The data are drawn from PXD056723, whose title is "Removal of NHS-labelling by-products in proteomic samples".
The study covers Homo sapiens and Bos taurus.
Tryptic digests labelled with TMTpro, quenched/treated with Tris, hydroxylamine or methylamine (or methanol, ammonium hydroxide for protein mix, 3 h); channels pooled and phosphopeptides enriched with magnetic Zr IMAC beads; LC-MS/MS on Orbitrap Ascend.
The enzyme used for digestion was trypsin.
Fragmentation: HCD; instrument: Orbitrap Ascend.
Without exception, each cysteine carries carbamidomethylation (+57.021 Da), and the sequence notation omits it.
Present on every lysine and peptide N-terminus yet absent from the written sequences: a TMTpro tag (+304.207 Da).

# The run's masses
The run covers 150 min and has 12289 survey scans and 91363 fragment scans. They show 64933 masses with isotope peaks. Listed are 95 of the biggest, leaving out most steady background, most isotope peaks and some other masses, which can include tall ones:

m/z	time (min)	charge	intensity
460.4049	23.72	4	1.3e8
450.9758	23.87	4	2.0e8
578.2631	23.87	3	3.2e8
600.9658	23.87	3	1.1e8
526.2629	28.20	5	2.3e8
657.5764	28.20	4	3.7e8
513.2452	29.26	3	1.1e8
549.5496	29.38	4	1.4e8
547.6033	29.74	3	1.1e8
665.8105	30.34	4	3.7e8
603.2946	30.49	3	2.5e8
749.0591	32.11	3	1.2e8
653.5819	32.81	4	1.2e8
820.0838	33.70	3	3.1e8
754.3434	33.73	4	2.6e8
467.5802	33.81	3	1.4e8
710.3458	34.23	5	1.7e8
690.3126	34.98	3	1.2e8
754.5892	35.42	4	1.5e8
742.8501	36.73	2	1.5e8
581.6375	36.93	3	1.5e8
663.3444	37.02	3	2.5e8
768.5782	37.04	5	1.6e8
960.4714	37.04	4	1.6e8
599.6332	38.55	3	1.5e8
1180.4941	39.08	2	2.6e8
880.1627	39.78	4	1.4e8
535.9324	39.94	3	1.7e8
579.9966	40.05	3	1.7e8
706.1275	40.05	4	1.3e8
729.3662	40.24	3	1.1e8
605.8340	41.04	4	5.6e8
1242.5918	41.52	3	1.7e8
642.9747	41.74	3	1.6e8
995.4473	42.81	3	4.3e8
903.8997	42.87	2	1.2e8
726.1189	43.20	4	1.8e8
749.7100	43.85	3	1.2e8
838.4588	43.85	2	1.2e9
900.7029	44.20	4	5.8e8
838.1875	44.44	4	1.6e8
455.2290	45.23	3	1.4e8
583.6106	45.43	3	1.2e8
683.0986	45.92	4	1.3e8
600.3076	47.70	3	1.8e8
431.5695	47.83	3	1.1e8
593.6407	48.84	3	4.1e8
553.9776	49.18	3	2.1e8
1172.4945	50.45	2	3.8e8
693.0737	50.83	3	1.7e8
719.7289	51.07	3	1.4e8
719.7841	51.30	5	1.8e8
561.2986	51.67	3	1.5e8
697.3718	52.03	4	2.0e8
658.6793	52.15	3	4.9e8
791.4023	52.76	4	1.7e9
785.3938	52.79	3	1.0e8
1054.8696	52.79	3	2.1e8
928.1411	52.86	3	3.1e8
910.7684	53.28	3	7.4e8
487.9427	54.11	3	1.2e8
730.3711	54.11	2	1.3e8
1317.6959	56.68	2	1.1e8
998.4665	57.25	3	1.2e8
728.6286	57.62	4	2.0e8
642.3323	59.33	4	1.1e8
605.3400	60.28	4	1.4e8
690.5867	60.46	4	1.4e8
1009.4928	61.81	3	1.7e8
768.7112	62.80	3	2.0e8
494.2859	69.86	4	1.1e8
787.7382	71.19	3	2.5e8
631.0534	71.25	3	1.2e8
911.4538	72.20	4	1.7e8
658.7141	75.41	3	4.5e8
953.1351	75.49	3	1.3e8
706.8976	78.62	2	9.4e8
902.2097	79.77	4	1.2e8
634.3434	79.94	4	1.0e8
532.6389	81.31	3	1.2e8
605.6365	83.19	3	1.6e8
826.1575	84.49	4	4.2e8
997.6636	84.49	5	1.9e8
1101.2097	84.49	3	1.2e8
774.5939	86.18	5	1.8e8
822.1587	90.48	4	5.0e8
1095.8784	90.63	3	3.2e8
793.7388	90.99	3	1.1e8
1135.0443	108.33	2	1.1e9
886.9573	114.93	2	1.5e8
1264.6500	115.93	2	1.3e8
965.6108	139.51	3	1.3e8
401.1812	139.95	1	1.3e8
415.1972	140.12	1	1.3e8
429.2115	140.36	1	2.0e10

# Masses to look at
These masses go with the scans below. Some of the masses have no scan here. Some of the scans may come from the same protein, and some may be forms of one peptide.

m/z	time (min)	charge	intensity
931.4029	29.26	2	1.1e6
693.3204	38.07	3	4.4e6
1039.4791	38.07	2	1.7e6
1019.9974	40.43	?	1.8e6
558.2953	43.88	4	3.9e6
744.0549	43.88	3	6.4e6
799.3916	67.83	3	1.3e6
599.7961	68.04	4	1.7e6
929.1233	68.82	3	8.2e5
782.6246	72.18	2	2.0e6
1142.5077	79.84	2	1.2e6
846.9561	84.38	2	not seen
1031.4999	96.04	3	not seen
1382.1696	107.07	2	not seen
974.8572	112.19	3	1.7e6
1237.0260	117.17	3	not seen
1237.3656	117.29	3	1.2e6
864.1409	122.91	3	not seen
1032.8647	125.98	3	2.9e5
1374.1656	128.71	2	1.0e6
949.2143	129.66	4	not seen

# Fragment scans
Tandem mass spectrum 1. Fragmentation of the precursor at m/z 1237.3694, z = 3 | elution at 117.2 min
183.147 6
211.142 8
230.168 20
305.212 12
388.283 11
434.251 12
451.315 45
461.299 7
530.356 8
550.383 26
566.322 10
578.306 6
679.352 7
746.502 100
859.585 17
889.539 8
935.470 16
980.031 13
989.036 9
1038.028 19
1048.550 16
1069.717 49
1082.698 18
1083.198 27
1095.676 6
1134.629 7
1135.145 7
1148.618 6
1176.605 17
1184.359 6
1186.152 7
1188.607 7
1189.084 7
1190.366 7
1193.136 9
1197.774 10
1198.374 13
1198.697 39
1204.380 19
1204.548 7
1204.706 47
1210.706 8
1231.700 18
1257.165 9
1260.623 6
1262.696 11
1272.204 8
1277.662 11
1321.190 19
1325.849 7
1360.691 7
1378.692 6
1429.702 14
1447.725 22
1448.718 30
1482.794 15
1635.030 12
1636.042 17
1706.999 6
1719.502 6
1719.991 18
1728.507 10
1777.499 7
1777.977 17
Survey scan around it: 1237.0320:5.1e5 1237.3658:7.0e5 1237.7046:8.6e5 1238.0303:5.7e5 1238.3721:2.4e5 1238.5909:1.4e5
Proposed sequence: EGSTQQLQTTS(+79.97)PKPLVQQPILPVVK as its M+1 isotope
Reliability: very likely, 95%
Source protein: Isoform 3 of RNA-binding protein 26 (RBM26, Q5T8P6-3)
Peaks accounted for:
183.147 6 int(PL-CO)
211.142 8 int(PL)
230.168 20 none
305.212 12 cleaved tag
388.283 11 none
434.251 12 b1
451.315 45 y1
461.299 7 none
530.356 8 int(PK)
550.383 26 y2
566.322 10 int(PLVQQ)
578.306 6 b3
679.352 7 b4
746.502 100 y4
859.585 17 y5
889.539 8 none
935.470 16 b6
980.031 13 none
989.036 9 b13-H3PO4(2+)
1038.028 19 b13(2+)
1048.550 16 b7
1069.717 49 y7
1082.698 18 y14(2+)
1083.198 27 y14(2+) 13C
1095.676 6 none
1134.629 7 none
1135.145 7 none
1148.618 6 a8
1176.605 17 b8
1184.359 6 none
1186.152 7 none
1188.607 7 none
1189.084 7 none
1190.366 7 none
1193.136 9 none
1197.774 10 y8
1198.374 13 none
1198.697 39 none
1204.380 19 precursor-H3PO4(3+)
1204.548 7 none
1204.706 47 precursor-H3PO4(3+) 13C
1210.706 8 none
1231.700 18 none
1257.165 9 none
1260.623 6 b9-NH3
1262.696 11 none
1272.204 8 none
1277.662 11 b9
1321.190 19 none
1325.849 7 none
1360.691 7 b10-H2O
1378.692 6 b10
1429.702 14 none
1447.725 22 b11-H3PO4
1448.718 30 b11-H3PO4 13C
1482.794 15 none
1635.030 12 y12
1636.042 17 y12 13C
1706.999 6 none
1719.502 6 none
1719.991 18 none
1728.507 10 none
1777.499 7 none
1777.977 17 none

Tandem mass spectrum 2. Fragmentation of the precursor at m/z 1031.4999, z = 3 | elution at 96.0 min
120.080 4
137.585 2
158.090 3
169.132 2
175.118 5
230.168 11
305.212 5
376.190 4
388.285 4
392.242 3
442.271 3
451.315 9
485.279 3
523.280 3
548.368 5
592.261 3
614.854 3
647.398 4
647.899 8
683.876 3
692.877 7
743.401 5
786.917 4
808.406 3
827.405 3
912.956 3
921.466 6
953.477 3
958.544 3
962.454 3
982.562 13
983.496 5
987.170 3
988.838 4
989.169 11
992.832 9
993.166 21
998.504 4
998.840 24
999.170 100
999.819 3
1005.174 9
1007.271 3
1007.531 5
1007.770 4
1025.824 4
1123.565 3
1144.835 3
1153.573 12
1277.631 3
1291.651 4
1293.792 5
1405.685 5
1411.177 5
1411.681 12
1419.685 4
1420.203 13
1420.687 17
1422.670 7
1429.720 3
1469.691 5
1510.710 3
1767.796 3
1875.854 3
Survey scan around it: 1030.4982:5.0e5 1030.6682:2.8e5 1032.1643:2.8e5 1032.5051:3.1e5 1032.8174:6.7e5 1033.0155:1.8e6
Proposed sequence: HGVFLVRDSS(+79.97)TSPGDYVLSVSENSR
Reliability: toss-up, 55%
Other candidates: HGVFLVRDS(+79.97)STSPGDYVLSVSENSR (long shot, 35%)
The site of the modification is ambiguous.
Source protein: Adapter molecule crk (CRK, P46108)
Peaks accounted for (best match):
120.080 4 immonium F
137.585 2 none
158.090 3 y1-NH3
169.132 2 none
175.118 5 y1
230.168 11 none
305.212 5 cleaved tag
376.190 4 y3
388.285 4 none
392.242 3 none
442.271 3 b1
451.315 9 none
485.279 3 none
523.280 3 none
548.368 5 none
592.261 3 y5
614.854 3 b8(2+)
647.398 4 none
647.899 8 none
683.876 3 none
692.877 7 b10-H3PO4(2+)
743.401 5 b11-H3PO4(2+)
786.917 4 b12-H3PO4(2+)
808.406 3 none
827.405 3 none
912.956 3 none
921.466 6 b15-H3PO4(2+)
953.477 3 none
958.544 3 none
962.454 3 none
982.562 13 none
983.496 5 none
987.170 3 none
988.838 4 none
989.169 11 none
992.832 9 none
993.166 21 none
998.504 4 none
998.840 24 precursor-H3PO4(3+)
999.170 100 none
999.819 3 none
1005.174 9 none
1007.271 3 none
1007.531 5 none
1007.770 4 none
1025.824 4 precursor-NH3(3+)
1123.565 3 none
1144.835 3 none
1153.573 12 y10
1277.631 3 none
1291.651 4 none
1293.792 5 none
1405.685 5 none
1411.177 5 none
1411.681 12 none
1419.685 4 none
1420.203 13 none
1420.687 17 none
1422.670 7 y13
1429.720 3 none
1469.691 5 none
1510.710 3 none
1767.796 3 none
1875.854 3 none

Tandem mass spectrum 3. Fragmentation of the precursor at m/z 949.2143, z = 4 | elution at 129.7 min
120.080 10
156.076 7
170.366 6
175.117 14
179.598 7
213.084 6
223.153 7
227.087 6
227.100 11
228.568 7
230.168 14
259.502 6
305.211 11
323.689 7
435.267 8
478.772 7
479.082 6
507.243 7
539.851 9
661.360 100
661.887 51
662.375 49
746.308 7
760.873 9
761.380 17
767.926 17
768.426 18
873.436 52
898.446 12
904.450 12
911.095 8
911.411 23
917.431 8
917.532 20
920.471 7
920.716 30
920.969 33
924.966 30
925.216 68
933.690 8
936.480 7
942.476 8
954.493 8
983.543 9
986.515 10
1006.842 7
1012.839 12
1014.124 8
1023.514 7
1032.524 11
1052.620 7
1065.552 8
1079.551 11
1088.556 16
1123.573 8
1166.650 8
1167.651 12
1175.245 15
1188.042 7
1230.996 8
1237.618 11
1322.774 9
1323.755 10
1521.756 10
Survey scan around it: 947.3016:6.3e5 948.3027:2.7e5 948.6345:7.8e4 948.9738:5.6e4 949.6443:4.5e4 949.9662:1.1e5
Proposed sequence: VKLEEDPDGEEGS(+79.97)SIPWNHLPDPEIFR
Reliability: toss-up, 55%
Other candidates: VKLEEDPDGEEGSS(+79.97)IPWNHLPDPEIFR (toss-up, 45%)
The site of the modification is ambiguous.
Source protein: Zinc finger protein 24 (ZNF24, P17028)
Peaks accounted for (best match):
120.080 10 immonium F
156.076 7 none
170.366 6 none
175.117 14 y1
179.598 7 none
213.084 6 none
223.153 7 none
227.087 6 none
227.100 11 none
228.568 7 none
230.168 14 none
259.502 6 none
305.211 11 cleaved tag
323.689 7 none
435.267 8 y3
478.772 7 none
479.082 6 none
507.243 7 none
539.851 9 b4(2+)
661.360 100 y5
661.887 51 b6(2+)
662.375 49 none
746.308 7 none
760.873 9 y12(2+)
761.380 17 none
767.926 17 b8(2+)
768.426 18 b8(2+) 13C
873.436 52 y7
898.446 12 none
904.450 12 none
911.095 8 none
911.411 23 none
917.431 8 none
917.532 20 none
920.471 7 none
920.716 30 none
920.969 33 none
924.966 30 none
925.216 68 none
933.690 8 none
936.480 7 none
942.476 8 none
954.493 8 none
983.543 9 none
986.515 10 y8
1006.842 7 none
1012.839 12 none
1014.124 8 none
1023.514 7 none
1032.524 11 none
1052.620 7 none
1065.552 8 none
1079.551 11 none
1088.556 16 b15-H3PO4(2+)
1123.573 8 y9
1166.650 8 none
1167.651 12 none
1175.245 15 none
1188.042 7 none
1230.996 8 none
1237.618 11 y10
1322.774 9 b6
1323.755 10 none
1521.756 10 none

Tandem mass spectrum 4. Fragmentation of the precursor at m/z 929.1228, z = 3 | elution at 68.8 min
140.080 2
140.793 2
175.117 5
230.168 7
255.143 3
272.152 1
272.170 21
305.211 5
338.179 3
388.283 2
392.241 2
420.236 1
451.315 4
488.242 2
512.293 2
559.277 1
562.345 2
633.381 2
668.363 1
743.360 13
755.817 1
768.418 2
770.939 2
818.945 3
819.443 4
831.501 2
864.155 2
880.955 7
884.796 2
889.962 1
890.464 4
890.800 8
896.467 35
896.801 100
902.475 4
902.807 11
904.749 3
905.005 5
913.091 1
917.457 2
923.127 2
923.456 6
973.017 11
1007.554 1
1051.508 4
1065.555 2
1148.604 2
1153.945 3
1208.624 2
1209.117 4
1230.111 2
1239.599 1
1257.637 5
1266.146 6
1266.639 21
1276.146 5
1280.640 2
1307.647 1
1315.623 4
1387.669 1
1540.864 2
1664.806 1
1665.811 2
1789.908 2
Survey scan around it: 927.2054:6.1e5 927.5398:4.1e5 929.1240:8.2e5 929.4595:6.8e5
Proposed sequence: SGLAFSRPSQLSTPAAS(+79.97)PSASEPR
Reliability: near certain, 98%
Source protein: F-box/WD repeat-containing protein 9 (FBXW9, Q5XUX1)
Peaks accounted for:
140.080 2 none
140.793 2 none
175.117 5 y1
230.168 7 none
255.143 3 y2-NH3
272.152 1 none
272.170 21 y2
305.211 5 cleaved tag
338.179 3 none
388.283 2 none
392.241 2 b1
420.236 1 none
451.315 4 none
488.242 2 y4
512.293 2 b7(2+)
559.277 1 y5
562.345 2 b3
633.381 2 b4
668.363 1 b10(2+)
743.360 13 y7
755.817 1 none
768.418 2 b12(2+)
770.939 2 none
818.945 3 b13(2+)
819.443 4 b13(2+) 13C
831.501 2 none
864.155 2 none
880.955 7 none
884.796 2 none
889.962 1 none
890.464 4 none
890.800 8 none
896.467 35 precursor-H3PO4(3+)
896.801 100 precursor-H3PO4(3+) 13C
902.475 4 none
902.807 11 none
904.749 3 none
905.005 5 none
913.091 1 none
917.457 2 none
923.127 2 precursor-H2O(3+)
923.456 6 precursor-NH3(3+)
973.017 11 b17-H3PO4(2+)
1007.554 1 none
1051.508 4 y11-H3PO4
1065.555 2 none
1148.604 2 none
1153.945 3 none
1208.624 2 b22-H3PO4(2+)
1209.117 4 b22-H3PO4(2+) 13C
1230.111 2 none
1239.599 1 y13-H3PO4
1257.637 5 none
1266.146 6 none
1266.639 21 none
1276.146 5 none
1280.640 2 none
1307.647 1 none
1315.623 4 none
1387.669 1 none
1540.864 2 none
1664.806 1 y17-H3PO4
1665.811 2 y17-H3PO4 13C
1789.908 2 none

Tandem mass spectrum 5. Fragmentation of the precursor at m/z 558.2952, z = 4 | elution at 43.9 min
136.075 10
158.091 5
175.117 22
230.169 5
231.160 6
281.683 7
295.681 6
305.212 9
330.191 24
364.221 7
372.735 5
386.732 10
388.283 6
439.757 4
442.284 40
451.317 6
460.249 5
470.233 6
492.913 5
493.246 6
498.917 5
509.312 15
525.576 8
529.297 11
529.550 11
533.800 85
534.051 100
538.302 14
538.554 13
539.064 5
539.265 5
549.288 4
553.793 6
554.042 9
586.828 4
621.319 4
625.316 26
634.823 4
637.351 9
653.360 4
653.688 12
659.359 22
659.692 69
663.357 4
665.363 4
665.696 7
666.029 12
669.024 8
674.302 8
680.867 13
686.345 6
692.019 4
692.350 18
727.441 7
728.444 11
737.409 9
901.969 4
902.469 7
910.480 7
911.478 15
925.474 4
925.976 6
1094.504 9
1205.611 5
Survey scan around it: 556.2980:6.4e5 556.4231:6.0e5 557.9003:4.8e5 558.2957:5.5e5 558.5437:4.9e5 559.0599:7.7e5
Proposed sequence: RES(+79.97)LSTSSDLYKR
Reliability: near certain, 99%
Source protein: Pumilio homolog 2 (PUM2, Q8TB72)
Peaks accounted for:
136.075 10 immonium Y
158.091 5 y1-NH3
175.117 22 y1
230.169 5 none
231.160 6 b1(2+)
281.683 7 none
295.681 6 b2(2+)
305.212 9 cleaved tag
330.191 24 b3-H3PO4(2+)
364.221 7 none
372.735 5 none
386.732 10 b4-H3PO4(2+)
388.283 6 none
439.757 4 none
442.284 40 y4(2+)
451.317 6 none
460.249 5 none
470.233 6 b5-H2O(2+)
492.913 5 none
493.246 6 none
498.917 5 none
509.312 15 none
525.576 8 none
529.297 11 none
529.550 11 none
533.800 85 precursor-H3PO4(4+)
534.051 100 precursor-H3PO4(4+) 13C
538.302 14 none
538.554 13 none
539.064 5 none
539.265 5 none
549.288 4 none
553.793 6 precursor-H2O(4+)
554.042 9 precursor-NH3(4+)
586.828 4 y7(2+)
621.319 4 none
625.316 26 b9-H3PO4(2+)
634.823 4 none
637.351 9 y8(2+)
653.360 4 none
653.688 12 none
659.359 22 none
659.692 69 none
663.357 4 none
665.363 4 none
665.696 7 none
666.029 12 none
669.024 8 none
674.302 8 b9(2+)
680.867 13 y9(2+)
686.345 6 none
692.019 4 none
692.350 18 none
727.441 7 none
728.444 11 none
737.409 9 y10(2+)
901.969 4 none
902.469 7 none
910.480 7 none
911.478 15 none
925.474 4 none
925.976 6 none
1094.504 9 none
1205.611 5 none

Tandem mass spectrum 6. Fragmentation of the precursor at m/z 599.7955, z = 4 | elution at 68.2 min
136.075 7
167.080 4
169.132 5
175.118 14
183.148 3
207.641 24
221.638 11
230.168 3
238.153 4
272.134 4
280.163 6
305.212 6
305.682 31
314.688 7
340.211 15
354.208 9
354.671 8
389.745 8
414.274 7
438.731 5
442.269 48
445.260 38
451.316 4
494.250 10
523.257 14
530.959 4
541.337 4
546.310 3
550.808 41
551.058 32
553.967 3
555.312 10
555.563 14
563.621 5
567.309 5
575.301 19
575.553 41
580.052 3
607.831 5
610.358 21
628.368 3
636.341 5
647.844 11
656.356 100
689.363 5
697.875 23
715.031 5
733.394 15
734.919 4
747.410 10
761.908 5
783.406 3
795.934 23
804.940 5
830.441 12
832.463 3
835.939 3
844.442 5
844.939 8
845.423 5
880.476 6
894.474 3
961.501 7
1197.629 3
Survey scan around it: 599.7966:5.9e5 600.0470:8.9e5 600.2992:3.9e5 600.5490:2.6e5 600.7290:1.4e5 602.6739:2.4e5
Proposed sequence: HVS(+79.97)PVT(+79.97)PPREVPIYANR
Reliability: near certain, 99%
Source protein: Disintegrin and metalloproteinase domain-containing protein 9 (ADAM9, Q13443)
Peaks accounted for:
136.075 7 immonium Y
167.080 4 none
169.132 5 none
175.118 14 y1
183.148 3 none
207.641 24 none
221.638 11 b1(2+)
230.168 3 none
238.153 4 none
272.134 4 y2-NH3
280.163 6 none
305.212 6 cleaved tag
305.682 31 b3-H3PO4(2+)
314.688 7 none
340.211 15 none
354.208 9 b4-H3PO4(2+)
354.671 8 b3(2+)
389.745 8 none
414.274 7 a1
438.731 5 none
442.269 48 b1
445.260 38 none
451.316 4 none
494.250 10 b6-H3PO4(2+)
523.257 14 y4
530.959 4 none
541.337 4 b2
546.310 3 none
550.808 41 none
551.058 32 none
553.967 3 none
555.312 10 none
555.563 14 none
563.621 5 y14(3+)
567.309 5 none
575.301 19 precursor-H3PO4(4+)
575.553 41 precursor-H3PO4(4+) 13C
580.052 3 none
607.831 5 y10(2+)
610.358 21 b3-H3PO4
628.368 3 none
636.341 5 y5
647.844 11 y11-NH3(2+)
656.356 100 y11(2+)
689.363 5 none
697.875 23 y12-H3PO4(2+)
715.031 5 none
733.394 15 y6
734.919 4 none
747.410 10 y13-H3PO4(2+)
761.908 5 none
783.406 3 b11-H3PO4(2+)
795.934 23 y14-H3PO4(2+)
804.940 5 none
830.441 12 none
832.463 3 y7
835.939 3 none
844.442 5 none
844.939 8 none
845.423 5 none
880.476 6 none
894.474 3 none
961.501 7 y8
1197.629 3 y10-NH3

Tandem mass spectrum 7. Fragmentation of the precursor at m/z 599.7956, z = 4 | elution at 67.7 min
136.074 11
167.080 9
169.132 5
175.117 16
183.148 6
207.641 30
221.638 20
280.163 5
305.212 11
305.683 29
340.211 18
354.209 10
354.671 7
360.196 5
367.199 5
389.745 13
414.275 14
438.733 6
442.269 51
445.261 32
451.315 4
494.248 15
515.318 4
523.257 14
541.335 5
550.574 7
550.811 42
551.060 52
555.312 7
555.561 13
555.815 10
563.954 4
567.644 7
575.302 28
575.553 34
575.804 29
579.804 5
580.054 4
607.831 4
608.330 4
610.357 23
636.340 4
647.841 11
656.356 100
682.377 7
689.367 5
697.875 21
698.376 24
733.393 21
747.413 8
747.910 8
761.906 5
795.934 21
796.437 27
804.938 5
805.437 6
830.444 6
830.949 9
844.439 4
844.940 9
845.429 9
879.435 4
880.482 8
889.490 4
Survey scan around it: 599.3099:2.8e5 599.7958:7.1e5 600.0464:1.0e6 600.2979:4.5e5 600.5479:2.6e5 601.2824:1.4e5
The same precursor as scan 6 and at about the same time. Shared peaks include scan 6's b2, b3(2+), y1, y4, y5, y6, y10(2+) and y11(2+).
Proposed sequence: HVS(+79.97)PVT(+79.97)PPREVPIYANR
Reliability: near certain, 99%
Source protein: Disintegrin and metalloproteinase domain-containing protein 9 (ADAM9, Q13443)
Peaks accounted for:
136.074 11 immonium Y
167.080 9 none
169.132 5 none
175.117 16 y1
183.148 6 none
207.641 30 none
221.638 20 b1(2+)
280.163 5 none
305.212 11 cleaved tag
305.683 29 b3-H3PO4(2+)
340.211 18 none
354.209 10 b4-H3PO4(2+)
354.671 7 b3(2+)
360.196 5 y3
367.199 5 y6(2+)
389.745 13 none
414.275 14 a1
438.733 6 none
442.269 51 b1
445.261 32 none
451.315 4 none
494.248 15 b6-H3PO4(2+)
515.318 4 none
523.257 14 y4
541.335 5 b2
550.574 7 none
550.811 42 none
551.060 52 none
555.312 7 none
555.561 13 none
555.815 10 none
563.954 4 none
567.644 7 none
575.302 28 precursor-H3PO4(4+)
575.553 34 precursor-H3PO4(4+) 13C
575.804 29 precursor-H3PO4(4+) 13C2
579.804 5 none
580.054 4 none
607.831 4 y10(2+)
608.330 4 y10(2+) 13C
610.357 23 b3-H3PO4
636.340 4 y5
647.841 11 y11-NH3(2+)
656.356 100 y11(2+)
682.377 7 none
689.367 5 none
697.875 21 y12-H3PO4(2+)
698.376 24 y12-H3PO4(2+) 13C
733.393 21 y6
747.413 8 y13-H3PO4(2+)
747.910 8 y13-H3PO4(2+) 13C
761.906 5 none
795.934 21 y14-H3PO4(2+)
796.437 27 y14-H3PO4(2+) 13C
804.938 5 none
805.437 6 none
830.444 6 none
830.949 9 none
844.439 4 none
844.940 9 none
845.429 9 none
879.435 4 y15-H3PO4(2+)
880.482 8 none
889.490 4 none

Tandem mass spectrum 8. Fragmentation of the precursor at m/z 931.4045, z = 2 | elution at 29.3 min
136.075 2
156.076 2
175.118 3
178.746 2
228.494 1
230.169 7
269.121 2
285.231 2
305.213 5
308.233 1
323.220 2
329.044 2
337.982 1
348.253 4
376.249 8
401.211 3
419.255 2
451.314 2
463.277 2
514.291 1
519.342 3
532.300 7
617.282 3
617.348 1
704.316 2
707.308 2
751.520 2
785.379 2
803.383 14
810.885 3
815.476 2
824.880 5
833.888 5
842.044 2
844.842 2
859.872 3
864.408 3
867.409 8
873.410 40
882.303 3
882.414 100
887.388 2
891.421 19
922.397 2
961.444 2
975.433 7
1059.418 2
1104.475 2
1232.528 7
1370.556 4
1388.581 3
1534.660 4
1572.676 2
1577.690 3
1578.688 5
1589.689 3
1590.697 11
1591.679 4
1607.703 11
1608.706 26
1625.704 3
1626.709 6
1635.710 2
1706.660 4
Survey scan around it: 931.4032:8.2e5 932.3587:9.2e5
Proposed sequence: ASS(+79.97)GAEGDVSSEREP
Reliability: near certain, 98%
Source protein: D-aminoacyl-tRNA deacylase 1 (DTD1, Q8TEA8)
Peaks accounted for:
136.075 2 none
156.076 2 none
175.118 3 none
178.746 2 none
228.494 1 none
230.169 7 none
269.121 2 none
285.231 2 none
305.213 5 cleaved tag
308.233 1 none
323.220 2 none
329.044 2 none
337.982 1 none
348.253 4 a1
376.249 8 b1
401.211 3 y3
419.255 2 none
451.314 2 none
463.277 2 b2
514.291 1 none
519.342 3 none
532.300 7 b3-H3PO4
617.282 3 y5
617.348 1 none
704.316 2 y6
707.308 2 none
751.520 2 none
785.379 2 y7-H2O
803.383 14 y7
810.885 3 none
815.476 2 none
824.880 5 b14-H3PO4(2+)
833.888 5 none
842.044 2 none
844.842 2 none
859.872 3 none
864.408 3 none
867.409 8 none
873.410 40 none
882.303 3 none
882.414 100 precursor-H3PO4(2+)
887.388 2 b6
891.421 19 none
922.397 2 precursor-H2O(2+)
961.444 2 b8-H3PO4
975.433 7 y9
1059.418 2 b8
1104.475 2 y10
1232.528 7 y12
1370.556 4 none
1388.581 3 y14-H3PO4
1534.660 4 none
1572.676 2 none
1577.690 3 none
1578.688 5 none
1589.689 3 none
1590.697 11 none
1591.679 4 none
1607.703 11 none
1608.706 26 none
1625.704 3 none
1626.709 6 none
1635.710 2 none
1706.660 4 none

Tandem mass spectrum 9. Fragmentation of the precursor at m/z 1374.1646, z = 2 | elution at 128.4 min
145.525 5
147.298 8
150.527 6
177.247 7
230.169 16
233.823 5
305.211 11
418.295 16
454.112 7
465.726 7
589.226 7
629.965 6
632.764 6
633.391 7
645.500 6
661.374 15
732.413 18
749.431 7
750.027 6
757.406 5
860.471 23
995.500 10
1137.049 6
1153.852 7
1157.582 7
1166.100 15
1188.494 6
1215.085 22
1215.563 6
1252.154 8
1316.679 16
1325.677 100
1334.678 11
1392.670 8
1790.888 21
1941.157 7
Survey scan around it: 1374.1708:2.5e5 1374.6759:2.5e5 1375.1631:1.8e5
Proposed sequence: LNEAQPSTIATSMRDSLIDS(+79.97)LT
Reliability: long shot, 35%
Other candidates: LNEAQPS(+79.97)TIATSMRDSLIDSLT (long shot, 10%)
The site of the modification is ambiguous.
Source protein: Eukaryotic translation initiation factor 6 (EIF6, P56537), if the peptide is right
Peaks accounted for (best match):
145.525 5 none
147.298 8 none
150.527 6 none
177.247 7 none
230.169 16 none
233.823 5 none
305.211 11 none
418.295 16 b1
454.112 7 none
465.726 7 none
589.226 7 none
629.965 6 none
632.764 6 none
633.391 7 a3
645.500 6 none
661.374 15 b3
732.413 18 b4
749.431 7 none
750.027 6 none
757.406 5 none
860.471 23 b5
995.500 10 b16-NH3(2+)
1137.049 6 none
1153.852 7 none
1157.582 7 none
1166.100 15 b19-NH3(2+)
1188.494 6 none
1215.085 22 none
1215.563 6 none
1252.154 8 none
1316.679 16 none
1325.677 100 none
1334.678 11 none
1392.670 8 none
1790.888 21 none
1941.157 7 none

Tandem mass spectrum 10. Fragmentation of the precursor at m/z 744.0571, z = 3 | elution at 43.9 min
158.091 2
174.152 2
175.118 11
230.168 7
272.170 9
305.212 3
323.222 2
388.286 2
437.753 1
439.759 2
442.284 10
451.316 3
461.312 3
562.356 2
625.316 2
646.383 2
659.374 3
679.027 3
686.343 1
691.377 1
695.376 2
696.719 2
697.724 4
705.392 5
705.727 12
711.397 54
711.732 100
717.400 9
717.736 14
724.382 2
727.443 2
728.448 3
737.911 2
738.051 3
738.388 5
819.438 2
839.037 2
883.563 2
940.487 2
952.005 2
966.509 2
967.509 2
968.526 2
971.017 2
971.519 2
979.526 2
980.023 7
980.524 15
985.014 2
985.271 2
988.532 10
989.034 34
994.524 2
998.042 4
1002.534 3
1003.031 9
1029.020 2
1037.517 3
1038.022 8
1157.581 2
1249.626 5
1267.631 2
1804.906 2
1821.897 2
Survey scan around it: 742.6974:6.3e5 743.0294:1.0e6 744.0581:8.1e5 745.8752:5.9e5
Proposed sequence: RESLSTS(+79.97)SDLYKR
Reliability: long shot, 20%
Other candidates: RESLS(+79.97)TSSDLYKR (long shot, 20%); RESLSTSS(+79.97)DLYKR (long shot, 20%); RES(+79.97)LSTSSDLYKR (long shot, 15%)
The site of the modification is ambiguous.
Source protein: Pumilio homolog 2 (PUM2, Q8TB72), if the peptide is right
Peaks accounted for (best match):
158.091 2 y1-NH3
174.152 2 none
175.118 11 y1
230.168 7 none
272.170 9 none
305.212 3 cleaved tag
323.222 2 none
388.286 2 none
437.753 1 none
439.759 2 none
442.284 10 y4(2+)
451.316 3 none
461.312 3 b1
562.356 2 a2
625.316 2 b9-H3PO4(2+)
646.383 2 none
659.374 3 b3-H2O
679.027 3 none
686.343 1 none
691.377 1 none
695.376 2 none
696.719 2 none
697.724 4 none
705.392 5 none
705.727 12 none
711.397 54 precursor-H3PO4(3+)
711.732 100 precursor-H3PO4(3+) 13C
717.400 9 none
717.736 14 none
724.382 2 none
727.443 2 none
728.448 3 none
737.911 2 none
738.051 3 precursor-H2O(3+)
738.388 5 precursor-NH3(3+)
819.438 2 none
839.037 2 none
883.563 2 y4
940.487 2 none
952.005 2 none
966.509 2 none
967.509 2 none
968.526 2 none
971.017 2 none
971.519 2 none
979.526 2 none
980.023 7 none
980.524 15 none
985.014 2 none
985.271 2 none
988.532 10 none
989.034 34 none
994.524 2 none
998.042 4 none
1002.534 3 none
1003.031 9 none
1029.020 2 none
1037.517 3 none
1038.022 8 none
1157.581 2 none
1249.626 5 b9-H3PO4
1267.631 2 none
1804.906 2 none
1821.897 2 none

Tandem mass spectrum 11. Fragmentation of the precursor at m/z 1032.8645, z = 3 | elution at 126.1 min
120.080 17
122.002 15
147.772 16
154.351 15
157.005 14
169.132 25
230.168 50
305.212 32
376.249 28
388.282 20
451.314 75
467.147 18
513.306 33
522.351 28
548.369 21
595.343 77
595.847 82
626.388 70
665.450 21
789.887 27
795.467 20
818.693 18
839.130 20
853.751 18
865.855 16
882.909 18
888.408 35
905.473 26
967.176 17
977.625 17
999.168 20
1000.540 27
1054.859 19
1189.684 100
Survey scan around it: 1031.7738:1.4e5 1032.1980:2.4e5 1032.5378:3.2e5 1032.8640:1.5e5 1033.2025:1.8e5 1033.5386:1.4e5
Proposed sequence: no reliable match

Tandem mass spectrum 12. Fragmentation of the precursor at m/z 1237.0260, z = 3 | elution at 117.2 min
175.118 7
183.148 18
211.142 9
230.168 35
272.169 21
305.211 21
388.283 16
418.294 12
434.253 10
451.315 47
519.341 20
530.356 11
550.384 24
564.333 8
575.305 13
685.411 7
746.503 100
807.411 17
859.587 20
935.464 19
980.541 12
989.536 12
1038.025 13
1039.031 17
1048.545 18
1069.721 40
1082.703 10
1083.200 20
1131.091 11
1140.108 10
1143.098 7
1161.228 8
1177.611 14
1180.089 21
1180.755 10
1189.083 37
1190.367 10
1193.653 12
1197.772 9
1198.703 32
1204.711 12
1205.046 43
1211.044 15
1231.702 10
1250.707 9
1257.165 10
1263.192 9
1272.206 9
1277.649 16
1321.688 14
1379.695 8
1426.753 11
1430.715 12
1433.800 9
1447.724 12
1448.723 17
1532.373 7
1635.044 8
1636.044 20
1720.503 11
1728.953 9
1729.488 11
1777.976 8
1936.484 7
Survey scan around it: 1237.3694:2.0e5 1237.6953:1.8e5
Proposed sequence: EGSTQQLQTTS(+79.97)PKPLVQQPILPVVK
Reliability: very likely, 90%
Other candidates: EGSTQQLQTT(+79.97)SPKPLVQQPILPVVK (long shot, 5%)
The site of the modification is ambiguous.
Source protein: Isoform 3 of RNA-binding protein 26 (RBM26, Q5T8P6-3)
Peaks accounted for (best match):
175.118 7 none
183.148 18 none
211.142 9 none
230.168 35 none
272.169 21 none
305.211 21 cleaved tag
388.283 16 none
418.294 12 none
434.253 10 b1
451.315 47 y1
519.341 20 none
530.356 11 none
550.384 24 y2
564.333 8 none
575.305 13 none
685.411 7 none
746.503 100 y4
807.411 17 b5
859.587 20 y5
935.464 19 b6
980.541 12 none
989.536 12 none
1038.025 13 b13(2+)
1039.031 17 none
1048.545 18 b7
1069.721 40 y7
1082.703 10 y14(2+)
1083.200 20 y14(2+) 13C
1131.091 11 none
1140.108 10 none
1143.098 7 b15(2+)
1161.228 8 none
1177.611 14 none
1180.089 21 none
1180.755 10 y8-NH3
1189.083 37 none
1190.367 10 none
1193.653 12 none
1197.772 9 y8
1198.703 32 none
1204.711 12 none
1205.046 43 none
1211.044 15 none
1231.702 10 none
1250.707 9 none
1257.165 10 none
1263.192 9 none
1272.206 9 none
1277.649 16 b9
1321.688 14 none
1379.695 8 none
1426.753 11 none
1430.715 12 none
1433.800 9 none
1447.724 12 b11-H3PO4
1448.723 17 b11-H3PO4 13C
1532.373 7 none
1635.044 8 y12
1636.044 20 none
1720.503 11 none
1728.953 9 none
1729.488 11 none
1777.976 8 none
1936.484 7 none

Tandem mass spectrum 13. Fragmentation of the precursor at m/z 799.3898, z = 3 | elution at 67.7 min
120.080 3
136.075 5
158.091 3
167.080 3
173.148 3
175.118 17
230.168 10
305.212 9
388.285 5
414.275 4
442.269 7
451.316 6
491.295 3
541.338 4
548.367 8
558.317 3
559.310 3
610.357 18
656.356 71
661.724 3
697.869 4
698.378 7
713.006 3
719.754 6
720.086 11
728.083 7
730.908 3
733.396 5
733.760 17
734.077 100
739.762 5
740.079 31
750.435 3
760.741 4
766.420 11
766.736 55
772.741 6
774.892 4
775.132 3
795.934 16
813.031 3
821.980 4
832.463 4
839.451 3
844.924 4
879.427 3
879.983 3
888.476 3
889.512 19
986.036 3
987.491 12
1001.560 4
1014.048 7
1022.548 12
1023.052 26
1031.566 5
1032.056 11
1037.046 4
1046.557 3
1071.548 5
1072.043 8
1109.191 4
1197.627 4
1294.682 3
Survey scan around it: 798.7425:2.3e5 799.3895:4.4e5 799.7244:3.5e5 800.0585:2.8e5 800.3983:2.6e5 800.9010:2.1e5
The same neutral mass as scan 6, at another charge. Recurring here: that scan's b1, b2, y1, y6, y7 and y11(2+).
Proposed sequence: HVS(+79.97)PVT(+79.97)PPREVPIYANR
Reliability: near certain, 99%
Source protein: Disintegrin and metalloproteinase domain-containing protein 9 (ADAM9, Q13443)
Peaks accounted for:
120.080 3 none
136.075 5 immonium Y
158.091 3 y1-NH3
167.080 3 none
173.148 3 none
175.118 17 y1
230.168 10 none
305.212 9 cleaved tag
388.285 5 none
414.275 4 a1
442.269 7 b1
451.316 6 none
491.295 3 none
541.338 4 b2
548.367 8 none
558.317 3 none
559.310 3 y9(2+)
610.357 18 b3-H3PO4
656.356 71 y11(2+)
661.724 3 none
697.869 4 y12-H3PO4(2+)
698.378 7 none
713.006 3 none
719.754 6 none
720.086 11 none
728.083 7 none
730.908 3 none
733.396 5 y6
733.760 17 none
734.077 100 none
739.762 5 none
740.079 31 none
750.435 3 none
760.741 4 none
766.420 11 none
766.736 55 precursor-H3PO4(3+)
772.741 6 none
774.892 4 none
775.132 3 none
795.934 16 y14-H3PO4(2+)
813.031 3 none
821.980 4 none
832.463 4 y7
839.451 3 none
844.924 4 y14(2+)
879.427 3 y15-H3PO4(2+)
879.983 3 none
888.476 3 b13-H3PO4(2+)
889.512 19 none
986.036 3 none
987.491 12 b6-H3PO4
1001.560 4 none
1014.048 7 none
1022.548 12 none
1023.052 26 none
1031.566 5 none
1032.056 11 none
1037.046 4 none
1046.557 3 none
1071.548 5 none
1072.043 8 none
1109.191 4 none
1197.627 4 y10-NH3
1294.682 3 y11-NH3

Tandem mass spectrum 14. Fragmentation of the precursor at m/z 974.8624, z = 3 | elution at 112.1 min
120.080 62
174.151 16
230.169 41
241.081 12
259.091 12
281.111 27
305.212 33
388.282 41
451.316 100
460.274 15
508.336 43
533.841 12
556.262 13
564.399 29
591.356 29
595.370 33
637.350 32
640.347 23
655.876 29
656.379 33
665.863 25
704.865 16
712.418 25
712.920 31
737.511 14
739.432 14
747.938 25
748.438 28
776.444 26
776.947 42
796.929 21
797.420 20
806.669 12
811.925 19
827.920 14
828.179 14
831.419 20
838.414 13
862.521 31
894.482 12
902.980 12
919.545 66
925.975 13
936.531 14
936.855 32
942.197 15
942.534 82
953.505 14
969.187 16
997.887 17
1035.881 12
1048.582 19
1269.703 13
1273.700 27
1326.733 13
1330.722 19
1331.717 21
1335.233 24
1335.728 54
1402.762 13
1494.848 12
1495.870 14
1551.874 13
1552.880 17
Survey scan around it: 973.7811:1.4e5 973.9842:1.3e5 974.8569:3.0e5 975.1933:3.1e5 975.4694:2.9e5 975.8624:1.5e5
Proposed sequence: KFS(+79.97)LDELAGPGAEGPSNLK
Reliability: near certain, 99%
Source protein: E3 ubiquitin-protein ligase RNF8 (RNF8, O76064)
Peaks accounted for:
120.080 62 immonium F
174.151 16 none
230.169 41 none
241.081 12 none
259.091 12 none
281.111 27 none
305.212 33 cleaved tag
388.282 41 none
451.316 100 y1
460.274 15 y6(2+)
508.336 43 none
533.841 12 b4-H3PO4(2+)
556.262 13 none
564.399 29 y2
591.356 29 b5-H3PO4(2+)
595.370 33 none
637.350 32 y10(2+)
640.347 23 b5(2+)
655.876 29 b6-H3PO4(2+)
656.379 33 b6-H3PO4(2+) 13C
665.863 25 y11(2+)
704.865 16 b6(2+)
712.418 25 b7-H3PO4(2+)
712.920 31 b7-H3PO4(2+) 13C
737.511 14 b1
739.432 14 none
747.938 25 b8-H3PO4(2+)
748.438 28 y4-NH3
776.444 26 b9-H3PO4(2+)
776.947 42 b9-H3PO4(2+) 13C
796.929 21 b8(2+)
797.420 20 none
806.669 12 none
811.925 19 none
827.920 14 none
828.179 14 none
831.419 20 none
838.414 13 none
862.521 31 y5
894.482 12 none
902.980 12 none
919.545 66 y6
925.975 13 none
936.531 14 none
936.855 32 none
942.197 15 precursor-H3PO4(3+)
942.534 82 none
953.505 14 none
969.187 16 precursor-NH3(3+)
997.887 17 none
1035.881 12 none
1048.582 19 y7
1269.703 13 none
1273.700 27 y10
1326.733 13 none
1330.722 19 y11
1331.717 21 y11 13C
1335.233 24 none
1335.728 54 none
1402.762 13 none
1494.848 12 b8-H3PO4
1495.870 14 none
1551.874 13 b9-H3PO4
1552.880 17 b9-H3PO4 13C

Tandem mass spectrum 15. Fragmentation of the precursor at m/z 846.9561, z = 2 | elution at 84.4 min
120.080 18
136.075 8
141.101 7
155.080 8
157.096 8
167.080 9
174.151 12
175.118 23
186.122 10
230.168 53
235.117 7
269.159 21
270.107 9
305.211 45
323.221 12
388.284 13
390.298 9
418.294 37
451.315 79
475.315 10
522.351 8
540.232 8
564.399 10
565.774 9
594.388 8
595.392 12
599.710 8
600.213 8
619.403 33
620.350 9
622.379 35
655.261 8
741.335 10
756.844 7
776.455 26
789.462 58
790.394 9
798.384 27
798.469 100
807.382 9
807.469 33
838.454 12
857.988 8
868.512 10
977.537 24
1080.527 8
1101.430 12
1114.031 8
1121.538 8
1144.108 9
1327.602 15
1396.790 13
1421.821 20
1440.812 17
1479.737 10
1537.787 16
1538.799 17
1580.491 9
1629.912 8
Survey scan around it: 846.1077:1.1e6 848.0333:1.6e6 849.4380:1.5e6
Proposed sequence: IGFPS(+79.97)TSPAK
Reliability: toss-up, 45%
Other candidates: IGFPSTS(+79.97)PAK (toss-up, 45%)
The site of the modification is ambiguous.
Source protein: CAP-Gly domain-containing linker protein 2 (CLIP2, Q9UDT6)
Peaks accounted for (best match):
120.080 18 immonium F
136.075 8 none
141.101 7 none
155.080 8 none
157.096 8 none
167.080 9 none
174.151 12 none
175.118 23 none
186.122 10 none
230.168 53 none
235.117 7 none
269.159 21 none
270.107 9 none
305.211 45 cleaved tag
323.221 12 none
388.284 13 none
390.298 9 a1
418.294 37 b1
451.315 79 y1
475.315 10 b2
522.351 8 y2
540.232 8 none
564.399 10 none
565.774 9 none
594.388 8 a3
595.392 12 none
599.710 8 none
600.213 8 none
619.403 33 y3
620.350 9 none
622.379 35 b3
655.261 8 none
741.335 10 none
756.844 7 none
776.455 26 none
789.462 58 none
790.394 9 none
798.384 27 none
798.469 100 none
807.382 9 none
807.469 33 none
838.454 12 none
857.988 8 none
868.512 10 none
977.537 24 none
1080.527 8 none
1101.430 12 none
1114.031 8 none
1121.538 8 none
1144.108 9 none
1327.602 15 none
1396.790 13 none
1421.821 20 none
1440.812 17 none
1479.737 10 none
1537.787 16 none
1538.799 17 none
1580.491 9 none
1629.912 8 none

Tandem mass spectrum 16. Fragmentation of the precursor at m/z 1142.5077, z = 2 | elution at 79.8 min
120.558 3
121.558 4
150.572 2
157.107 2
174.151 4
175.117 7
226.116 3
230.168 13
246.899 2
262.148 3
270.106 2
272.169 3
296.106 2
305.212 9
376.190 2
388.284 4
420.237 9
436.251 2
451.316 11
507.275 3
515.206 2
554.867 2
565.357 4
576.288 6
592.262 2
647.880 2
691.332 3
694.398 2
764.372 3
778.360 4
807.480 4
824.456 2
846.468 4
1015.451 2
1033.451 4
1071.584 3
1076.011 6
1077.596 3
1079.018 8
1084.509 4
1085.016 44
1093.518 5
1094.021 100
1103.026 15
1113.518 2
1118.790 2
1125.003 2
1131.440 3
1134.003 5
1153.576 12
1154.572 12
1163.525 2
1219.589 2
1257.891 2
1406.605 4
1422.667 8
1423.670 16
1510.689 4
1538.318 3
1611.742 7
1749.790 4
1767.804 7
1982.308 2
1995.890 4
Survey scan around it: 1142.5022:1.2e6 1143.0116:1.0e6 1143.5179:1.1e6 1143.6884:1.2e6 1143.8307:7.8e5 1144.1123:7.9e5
Proposed sequence: DSSTS(+79.97)PGDYVLSVSENSR
Reliability: toss-up, 45%
Other candidates: DSS(+79.97)TSPGDYVLSVSENSR (toss-up, 40%); DSST(+79.97)SPGDYVLSVSENSR (long shot, 10%)
The site of the modification is ambiguous.
Source protein: Adapter molecule crk (CRK, P46108)
Peaks accounted for (best match):
120.558 3 none
121.558 4 none
150.572 2 none
157.107 2 y1-H2O
174.151 4 none
175.117 7 y1
226.116 3 none
230.168 13 none
246.899 2 none
262.148 3 y2
270.106 2 none
272.169 3 none
296.106 2 none
305.212 9 cleaved tag
376.190 2 y3
388.284 4 none
420.237 9 b1
436.251 2 none
451.316 11 none
507.275 3 none
515.206 2 none
554.867 2 none
565.357 4 none
576.288 6 b3-H2O
592.262 2 y5
647.880 2 none
691.332 3 y6
694.398 2 none
764.372 3 b5-H3PO4
778.360 4 y7
807.480 4 none
824.456 2 none
846.468 4 none
1015.451 2 none
1033.451 4 none
1071.584 3 none
1076.011 6 none
1077.596 3 none
1079.018 8 none
1084.509 4 none
1085.016 44 none
1093.518 5 precursor-H3PO4(2+)
1094.021 100 none
1103.026 15 none
1113.518 2 none
1118.790 2 none
1125.003 2 none
1131.440 3 b8
1134.003 5 precursor-NH3(2+)
1153.576 12 y10
1154.572 12 y10 13C
1163.525 2 none
1219.589 2 none
1257.891 2 none
1406.605 4 none
1422.667 8 y13
1423.670 16 none
1510.689 4 none
1538.318 3 none
1611.742 7 none
1749.790 4 none
1767.804 7 none
1982.308 2 none
1995.890 4 none

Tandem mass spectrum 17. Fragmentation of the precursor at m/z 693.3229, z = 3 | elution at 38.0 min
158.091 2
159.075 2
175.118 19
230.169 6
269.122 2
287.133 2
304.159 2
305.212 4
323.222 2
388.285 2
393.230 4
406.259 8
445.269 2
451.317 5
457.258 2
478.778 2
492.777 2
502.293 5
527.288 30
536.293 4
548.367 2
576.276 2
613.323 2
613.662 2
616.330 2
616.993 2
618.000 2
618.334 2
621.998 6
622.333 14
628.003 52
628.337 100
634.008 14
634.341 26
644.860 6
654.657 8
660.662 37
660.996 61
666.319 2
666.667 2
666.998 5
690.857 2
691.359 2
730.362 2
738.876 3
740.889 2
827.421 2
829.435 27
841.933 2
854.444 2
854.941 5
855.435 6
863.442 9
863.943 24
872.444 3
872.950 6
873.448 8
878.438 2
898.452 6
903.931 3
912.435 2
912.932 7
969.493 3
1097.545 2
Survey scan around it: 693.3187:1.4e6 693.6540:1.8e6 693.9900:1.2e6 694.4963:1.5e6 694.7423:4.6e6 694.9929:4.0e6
Proposed sequence: TPGS(+79.97)RQAS(+79.97)PTEVVER
Reliability: very likely, 85%
Other candidates: T(+79.97)PGSRQAS(+79.97)PTEVVER (long shot, 10%)
The site of the modification is ambiguous.
Source protein: Pumilio homolog 2 (PUM2, Q8TB72)
Peaks accounted for (best match):
158.091 2 y1-NH3
159.075 2 none
175.118 19 y1
230.169 6 none
269.122 2 none
287.133 2 y2-NH3
304.159 2 y2
305.212 4 cleaved tag
323.222 2 none
388.285 2 none
393.230 4 b5-H3PO4(2+)
406.259 8 b1
445.269 2 none
451.317 5 none
457.258 2 b6-H3PO4(2+)
478.778 2 none
492.777 2 b7-H3PO4(2+)
502.293 5 y4
527.288 30 none
536.293 4 none
548.367 2 none
576.276 2 b8-H3PO4(2+)
613.323 2 y5-H2O
613.662 2 none
616.330 2 none
616.993 2 none
618.000 2 none
618.334 2 none
621.998 6 none
622.333 14 none
628.003 52 none
628.337 100 none
634.008 14 none
634.341 26 none
644.860 6 none
654.657 8 none
660.662 37 precursor-H3PO4(3+)
660.996 61 precursor-H3PO4(3+) 13C
666.319 2 none
666.667 2 none
666.998 5 none
690.857 2 none
691.359 2 none
730.362 2 none
738.876 3 none
740.889 2 none
827.421 2 none
829.435 27 y7
841.933 2 none
854.444 2 none
854.941 5 none
855.435 6 none
863.442 9 none
863.943 24 none
872.444 3 none
872.950 6 none
873.448 8 none
878.438 2 none
898.452 6 y8-H3PO4
903.931 3 none
912.435 2 none
912.932 7 none
969.493 3 y9-H3PO4
1097.545 2 y10-H3PO4

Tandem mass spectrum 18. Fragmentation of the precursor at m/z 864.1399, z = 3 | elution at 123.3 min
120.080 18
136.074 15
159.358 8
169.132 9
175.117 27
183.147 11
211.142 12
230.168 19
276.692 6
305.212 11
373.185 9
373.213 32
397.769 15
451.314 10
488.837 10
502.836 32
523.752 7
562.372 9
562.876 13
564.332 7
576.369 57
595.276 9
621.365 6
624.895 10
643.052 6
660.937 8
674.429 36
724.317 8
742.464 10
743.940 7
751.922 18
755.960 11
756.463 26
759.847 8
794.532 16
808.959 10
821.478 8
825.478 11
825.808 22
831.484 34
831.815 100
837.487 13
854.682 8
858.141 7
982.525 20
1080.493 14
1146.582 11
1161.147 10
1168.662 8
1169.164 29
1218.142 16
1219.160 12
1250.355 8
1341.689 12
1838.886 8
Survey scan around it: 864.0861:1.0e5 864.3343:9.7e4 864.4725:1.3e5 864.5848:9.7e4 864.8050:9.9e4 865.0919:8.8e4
Proposed sequence: GKPIFPVYPLVGSSS(+79.97)PTR
Reliability: toss-up, 55%
Other candidates: GKPIFPVYPLVGS(+79.97)SSPTR (long shot, 20%); GKPIFPVYPLVGSS(+79.97)SPTR (long shot, 10%)
The site of the modification is ambiguous.
Source protein: Ankyrin repeat domain-containing protein SOWAHB (SOWAHB, A6NEL2)
Peaks accounted for (best match):
120.080 18 immonium F
136.074 15 immonium Y
159.358 8 none
169.132 9 none
175.117 27 y1
183.147 11 none
211.142 12 none
230.168 19 none
276.692 6 none
305.212 11 cleaved tag
373.185 9 none
373.213 32 y3
397.769 15 b2(2+)
451.314 10 none
488.837 10 none
502.836 32 b4(2+)
523.752 7 none
562.372 9 none
562.876 13 none
564.332 7 none
576.369 57 b5(2+)
595.276 9 none
621.365 6 none
624.895 10 b6(2+)
643.052 6 none
660.937 8 none
674.429 36 b7(2+)
724.317 8 none
742.464 10 none
743.940 7 none
751.922 18 none
755.960 11 b8(2+)
756.463 26 none
759.847 8 none
794.532 16 b2
808.959 10 none
821.478 8 none
825.478 11 none
825.808 22 none
831.484 34 precursor-H3PO4(3+)
831.815 100 none
837.487 13 none
854.682 8 none
858.141 7 precursor-H2O(3+)
982.525 20 y10-H3PO4
1080.493 14 y10
1146.582 11 none
1161.147 10 none
1168.662 8 none
1169.164 29 none
1218.142 16 none
1219.160 12 none
1250.355 8 none
1341.689 12 none
1838.886 8 none

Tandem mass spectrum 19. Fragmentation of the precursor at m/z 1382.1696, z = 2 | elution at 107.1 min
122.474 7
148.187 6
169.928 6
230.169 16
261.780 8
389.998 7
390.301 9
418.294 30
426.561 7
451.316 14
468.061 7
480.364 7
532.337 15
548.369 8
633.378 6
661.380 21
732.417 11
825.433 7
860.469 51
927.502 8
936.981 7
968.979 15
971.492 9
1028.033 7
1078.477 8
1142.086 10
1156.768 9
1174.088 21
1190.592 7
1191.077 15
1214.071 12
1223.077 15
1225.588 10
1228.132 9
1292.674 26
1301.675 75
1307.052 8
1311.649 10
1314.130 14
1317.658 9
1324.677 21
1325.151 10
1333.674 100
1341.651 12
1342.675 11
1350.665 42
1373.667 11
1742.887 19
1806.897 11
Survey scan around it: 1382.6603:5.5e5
Proposed sequence: LNEAQPSTIATSM(+15.99)RDSLIDS(+79.97)LT
Reliability: toss-up, 50%
Other candidates: LNEAQPS(+79.97)TIATSM(+15.99)RDSLIDSLT (long shot, 5%)
The site of the modification is ambiguous.
Source protein: Eukaryotic translation initiation factor 6 (EIF6, P56537), if the peptide is right
Peaks accounted for (best match):
122.474 7 none
148.187 6 none
169.928 6 none
230.169 16 none
261.780 8 none
389.998 7 none
390.301 9 a1
418.294 30 b1
426.561 7 none
451.316 14 none
468.061 7 none
480.364 7 none
532.337 15 b2
548.369 8 none
633.378 6 a3
661.380 21 b3
732.417 11 b4
825.433 7 none
860.469 51 b5
927.502 8 none
936.981 7 none
968.979 15 none
971.492 9 none
1028.033 7 none
1078.477 8 none
1142.086 10 none
1156.768 9 none
1174.088 21 b19-NH3(2+)
1190.592 7 none
1191.077 15 none
1214.071 12 none
1223.077 15 none
1225.588 10 none
1228.132 9 none
1292.674 26 none
1301.675 75 none
1307.052 8 none
1311.649 10 none
1314.130 14 b21-NH3(2+)
1317.658 9 none
1324.677 21 none
1325.151 10 none
1333.674 100 none
1341.651 12 none
1342.675 11 none
1350.665 42 none
1373.667 11 precursor-NH3(2+)
1742.887 19 none
1806.897 11 none

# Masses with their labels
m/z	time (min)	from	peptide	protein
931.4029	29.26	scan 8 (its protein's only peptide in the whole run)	ASS(+79.97)GAEGDVSSEREP	DTD1 (rests on one peptide)
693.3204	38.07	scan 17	TPGS(+79.97)RQAS(+79.97)PTEVVER (site uncertain)	PUM2
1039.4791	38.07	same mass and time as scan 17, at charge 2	TPGS(+79.97)RQAS(+79.97)PTEVVER (site uncertain)	PUM2
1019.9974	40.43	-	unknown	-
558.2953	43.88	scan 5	RES(+79.97)LSTSSDLYKR	PUM2
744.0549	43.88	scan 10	RESLSTS(+79.97)SDLYKR (only a guess)	PUM2, if the peptide is right
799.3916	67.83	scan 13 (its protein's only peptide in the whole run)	HVS(+79.97)PVT(+79.97)PPREVPIYANR	ADAM9 (rests on one peptide)
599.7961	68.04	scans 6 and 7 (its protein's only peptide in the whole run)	HVS(+79.97)PVT(+79.97)PPREVPIYANR	ADAM9 (rests on one peptide)
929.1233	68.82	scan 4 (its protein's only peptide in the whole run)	SGLAFSRPSQLSTPAAS(+79.97)PSASEPR	FBXW9 (rests on one peptide)
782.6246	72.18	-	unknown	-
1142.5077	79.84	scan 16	DSSTS(+79.97)PGDYVLSVSENSR (site uncertain)	CRK
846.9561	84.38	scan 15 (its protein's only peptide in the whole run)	IGFPS(+79.97)TSPAK (site uncertain)	CLIP2 (rests on one peptide)
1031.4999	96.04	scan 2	HGVFLVRDSS(+79.97)TSPGDYVLSVSENSR (site uncertain)	CRK
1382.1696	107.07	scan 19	LNEAQPSTIATSM(+15.99)RDSLIDS(+79.97)LT (uncertain)	EIF6, if the peptide is right
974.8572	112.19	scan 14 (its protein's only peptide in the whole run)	KFS(+79.97)LDELAGPGAEGPSNLK	RNF8 (rests on one peptide)
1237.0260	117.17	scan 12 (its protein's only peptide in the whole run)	EGSTQQLQTTS(+79.97)PKPLVQQPILPVVK (site uncertain)	RBM26 (rests on one peptide)
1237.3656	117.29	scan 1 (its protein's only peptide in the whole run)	EGSTQQLQTTS(+79.97)PKPLVQQPILPVVK as its M+1 isotope	RBM26 (rests on one peptide)
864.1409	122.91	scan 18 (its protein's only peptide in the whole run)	GKPIFPVYPLVGSSS(+79.97)PTR (site uncertain)	SOWAHB (rests on one peptide)
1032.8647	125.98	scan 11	unknown	-
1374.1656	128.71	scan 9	LNEAQPSTIATSMRDSLIDS(+79.97)LT (only a guess)	EIF6, if the peptide is right
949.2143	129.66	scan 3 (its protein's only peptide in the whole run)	VKLEEDPDGEEGS(+79.97)SIPWNHLPDPEIFR (site uncertain)	ZNF24 (rests on one peptide)

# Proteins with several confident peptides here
- Scans 2 and 16: 2 peptides of Adapter molecule crk (CRK, P46108). These scans cover residues 32-56 of its 304 residues.
- Scans 5 and 17: 2 peptides of Pumilio homolog 2 (PUM2, Q8TB72). These scans cover residues 175-189 and 585-597 of its 1066 residues. Scan 10 may belong here too.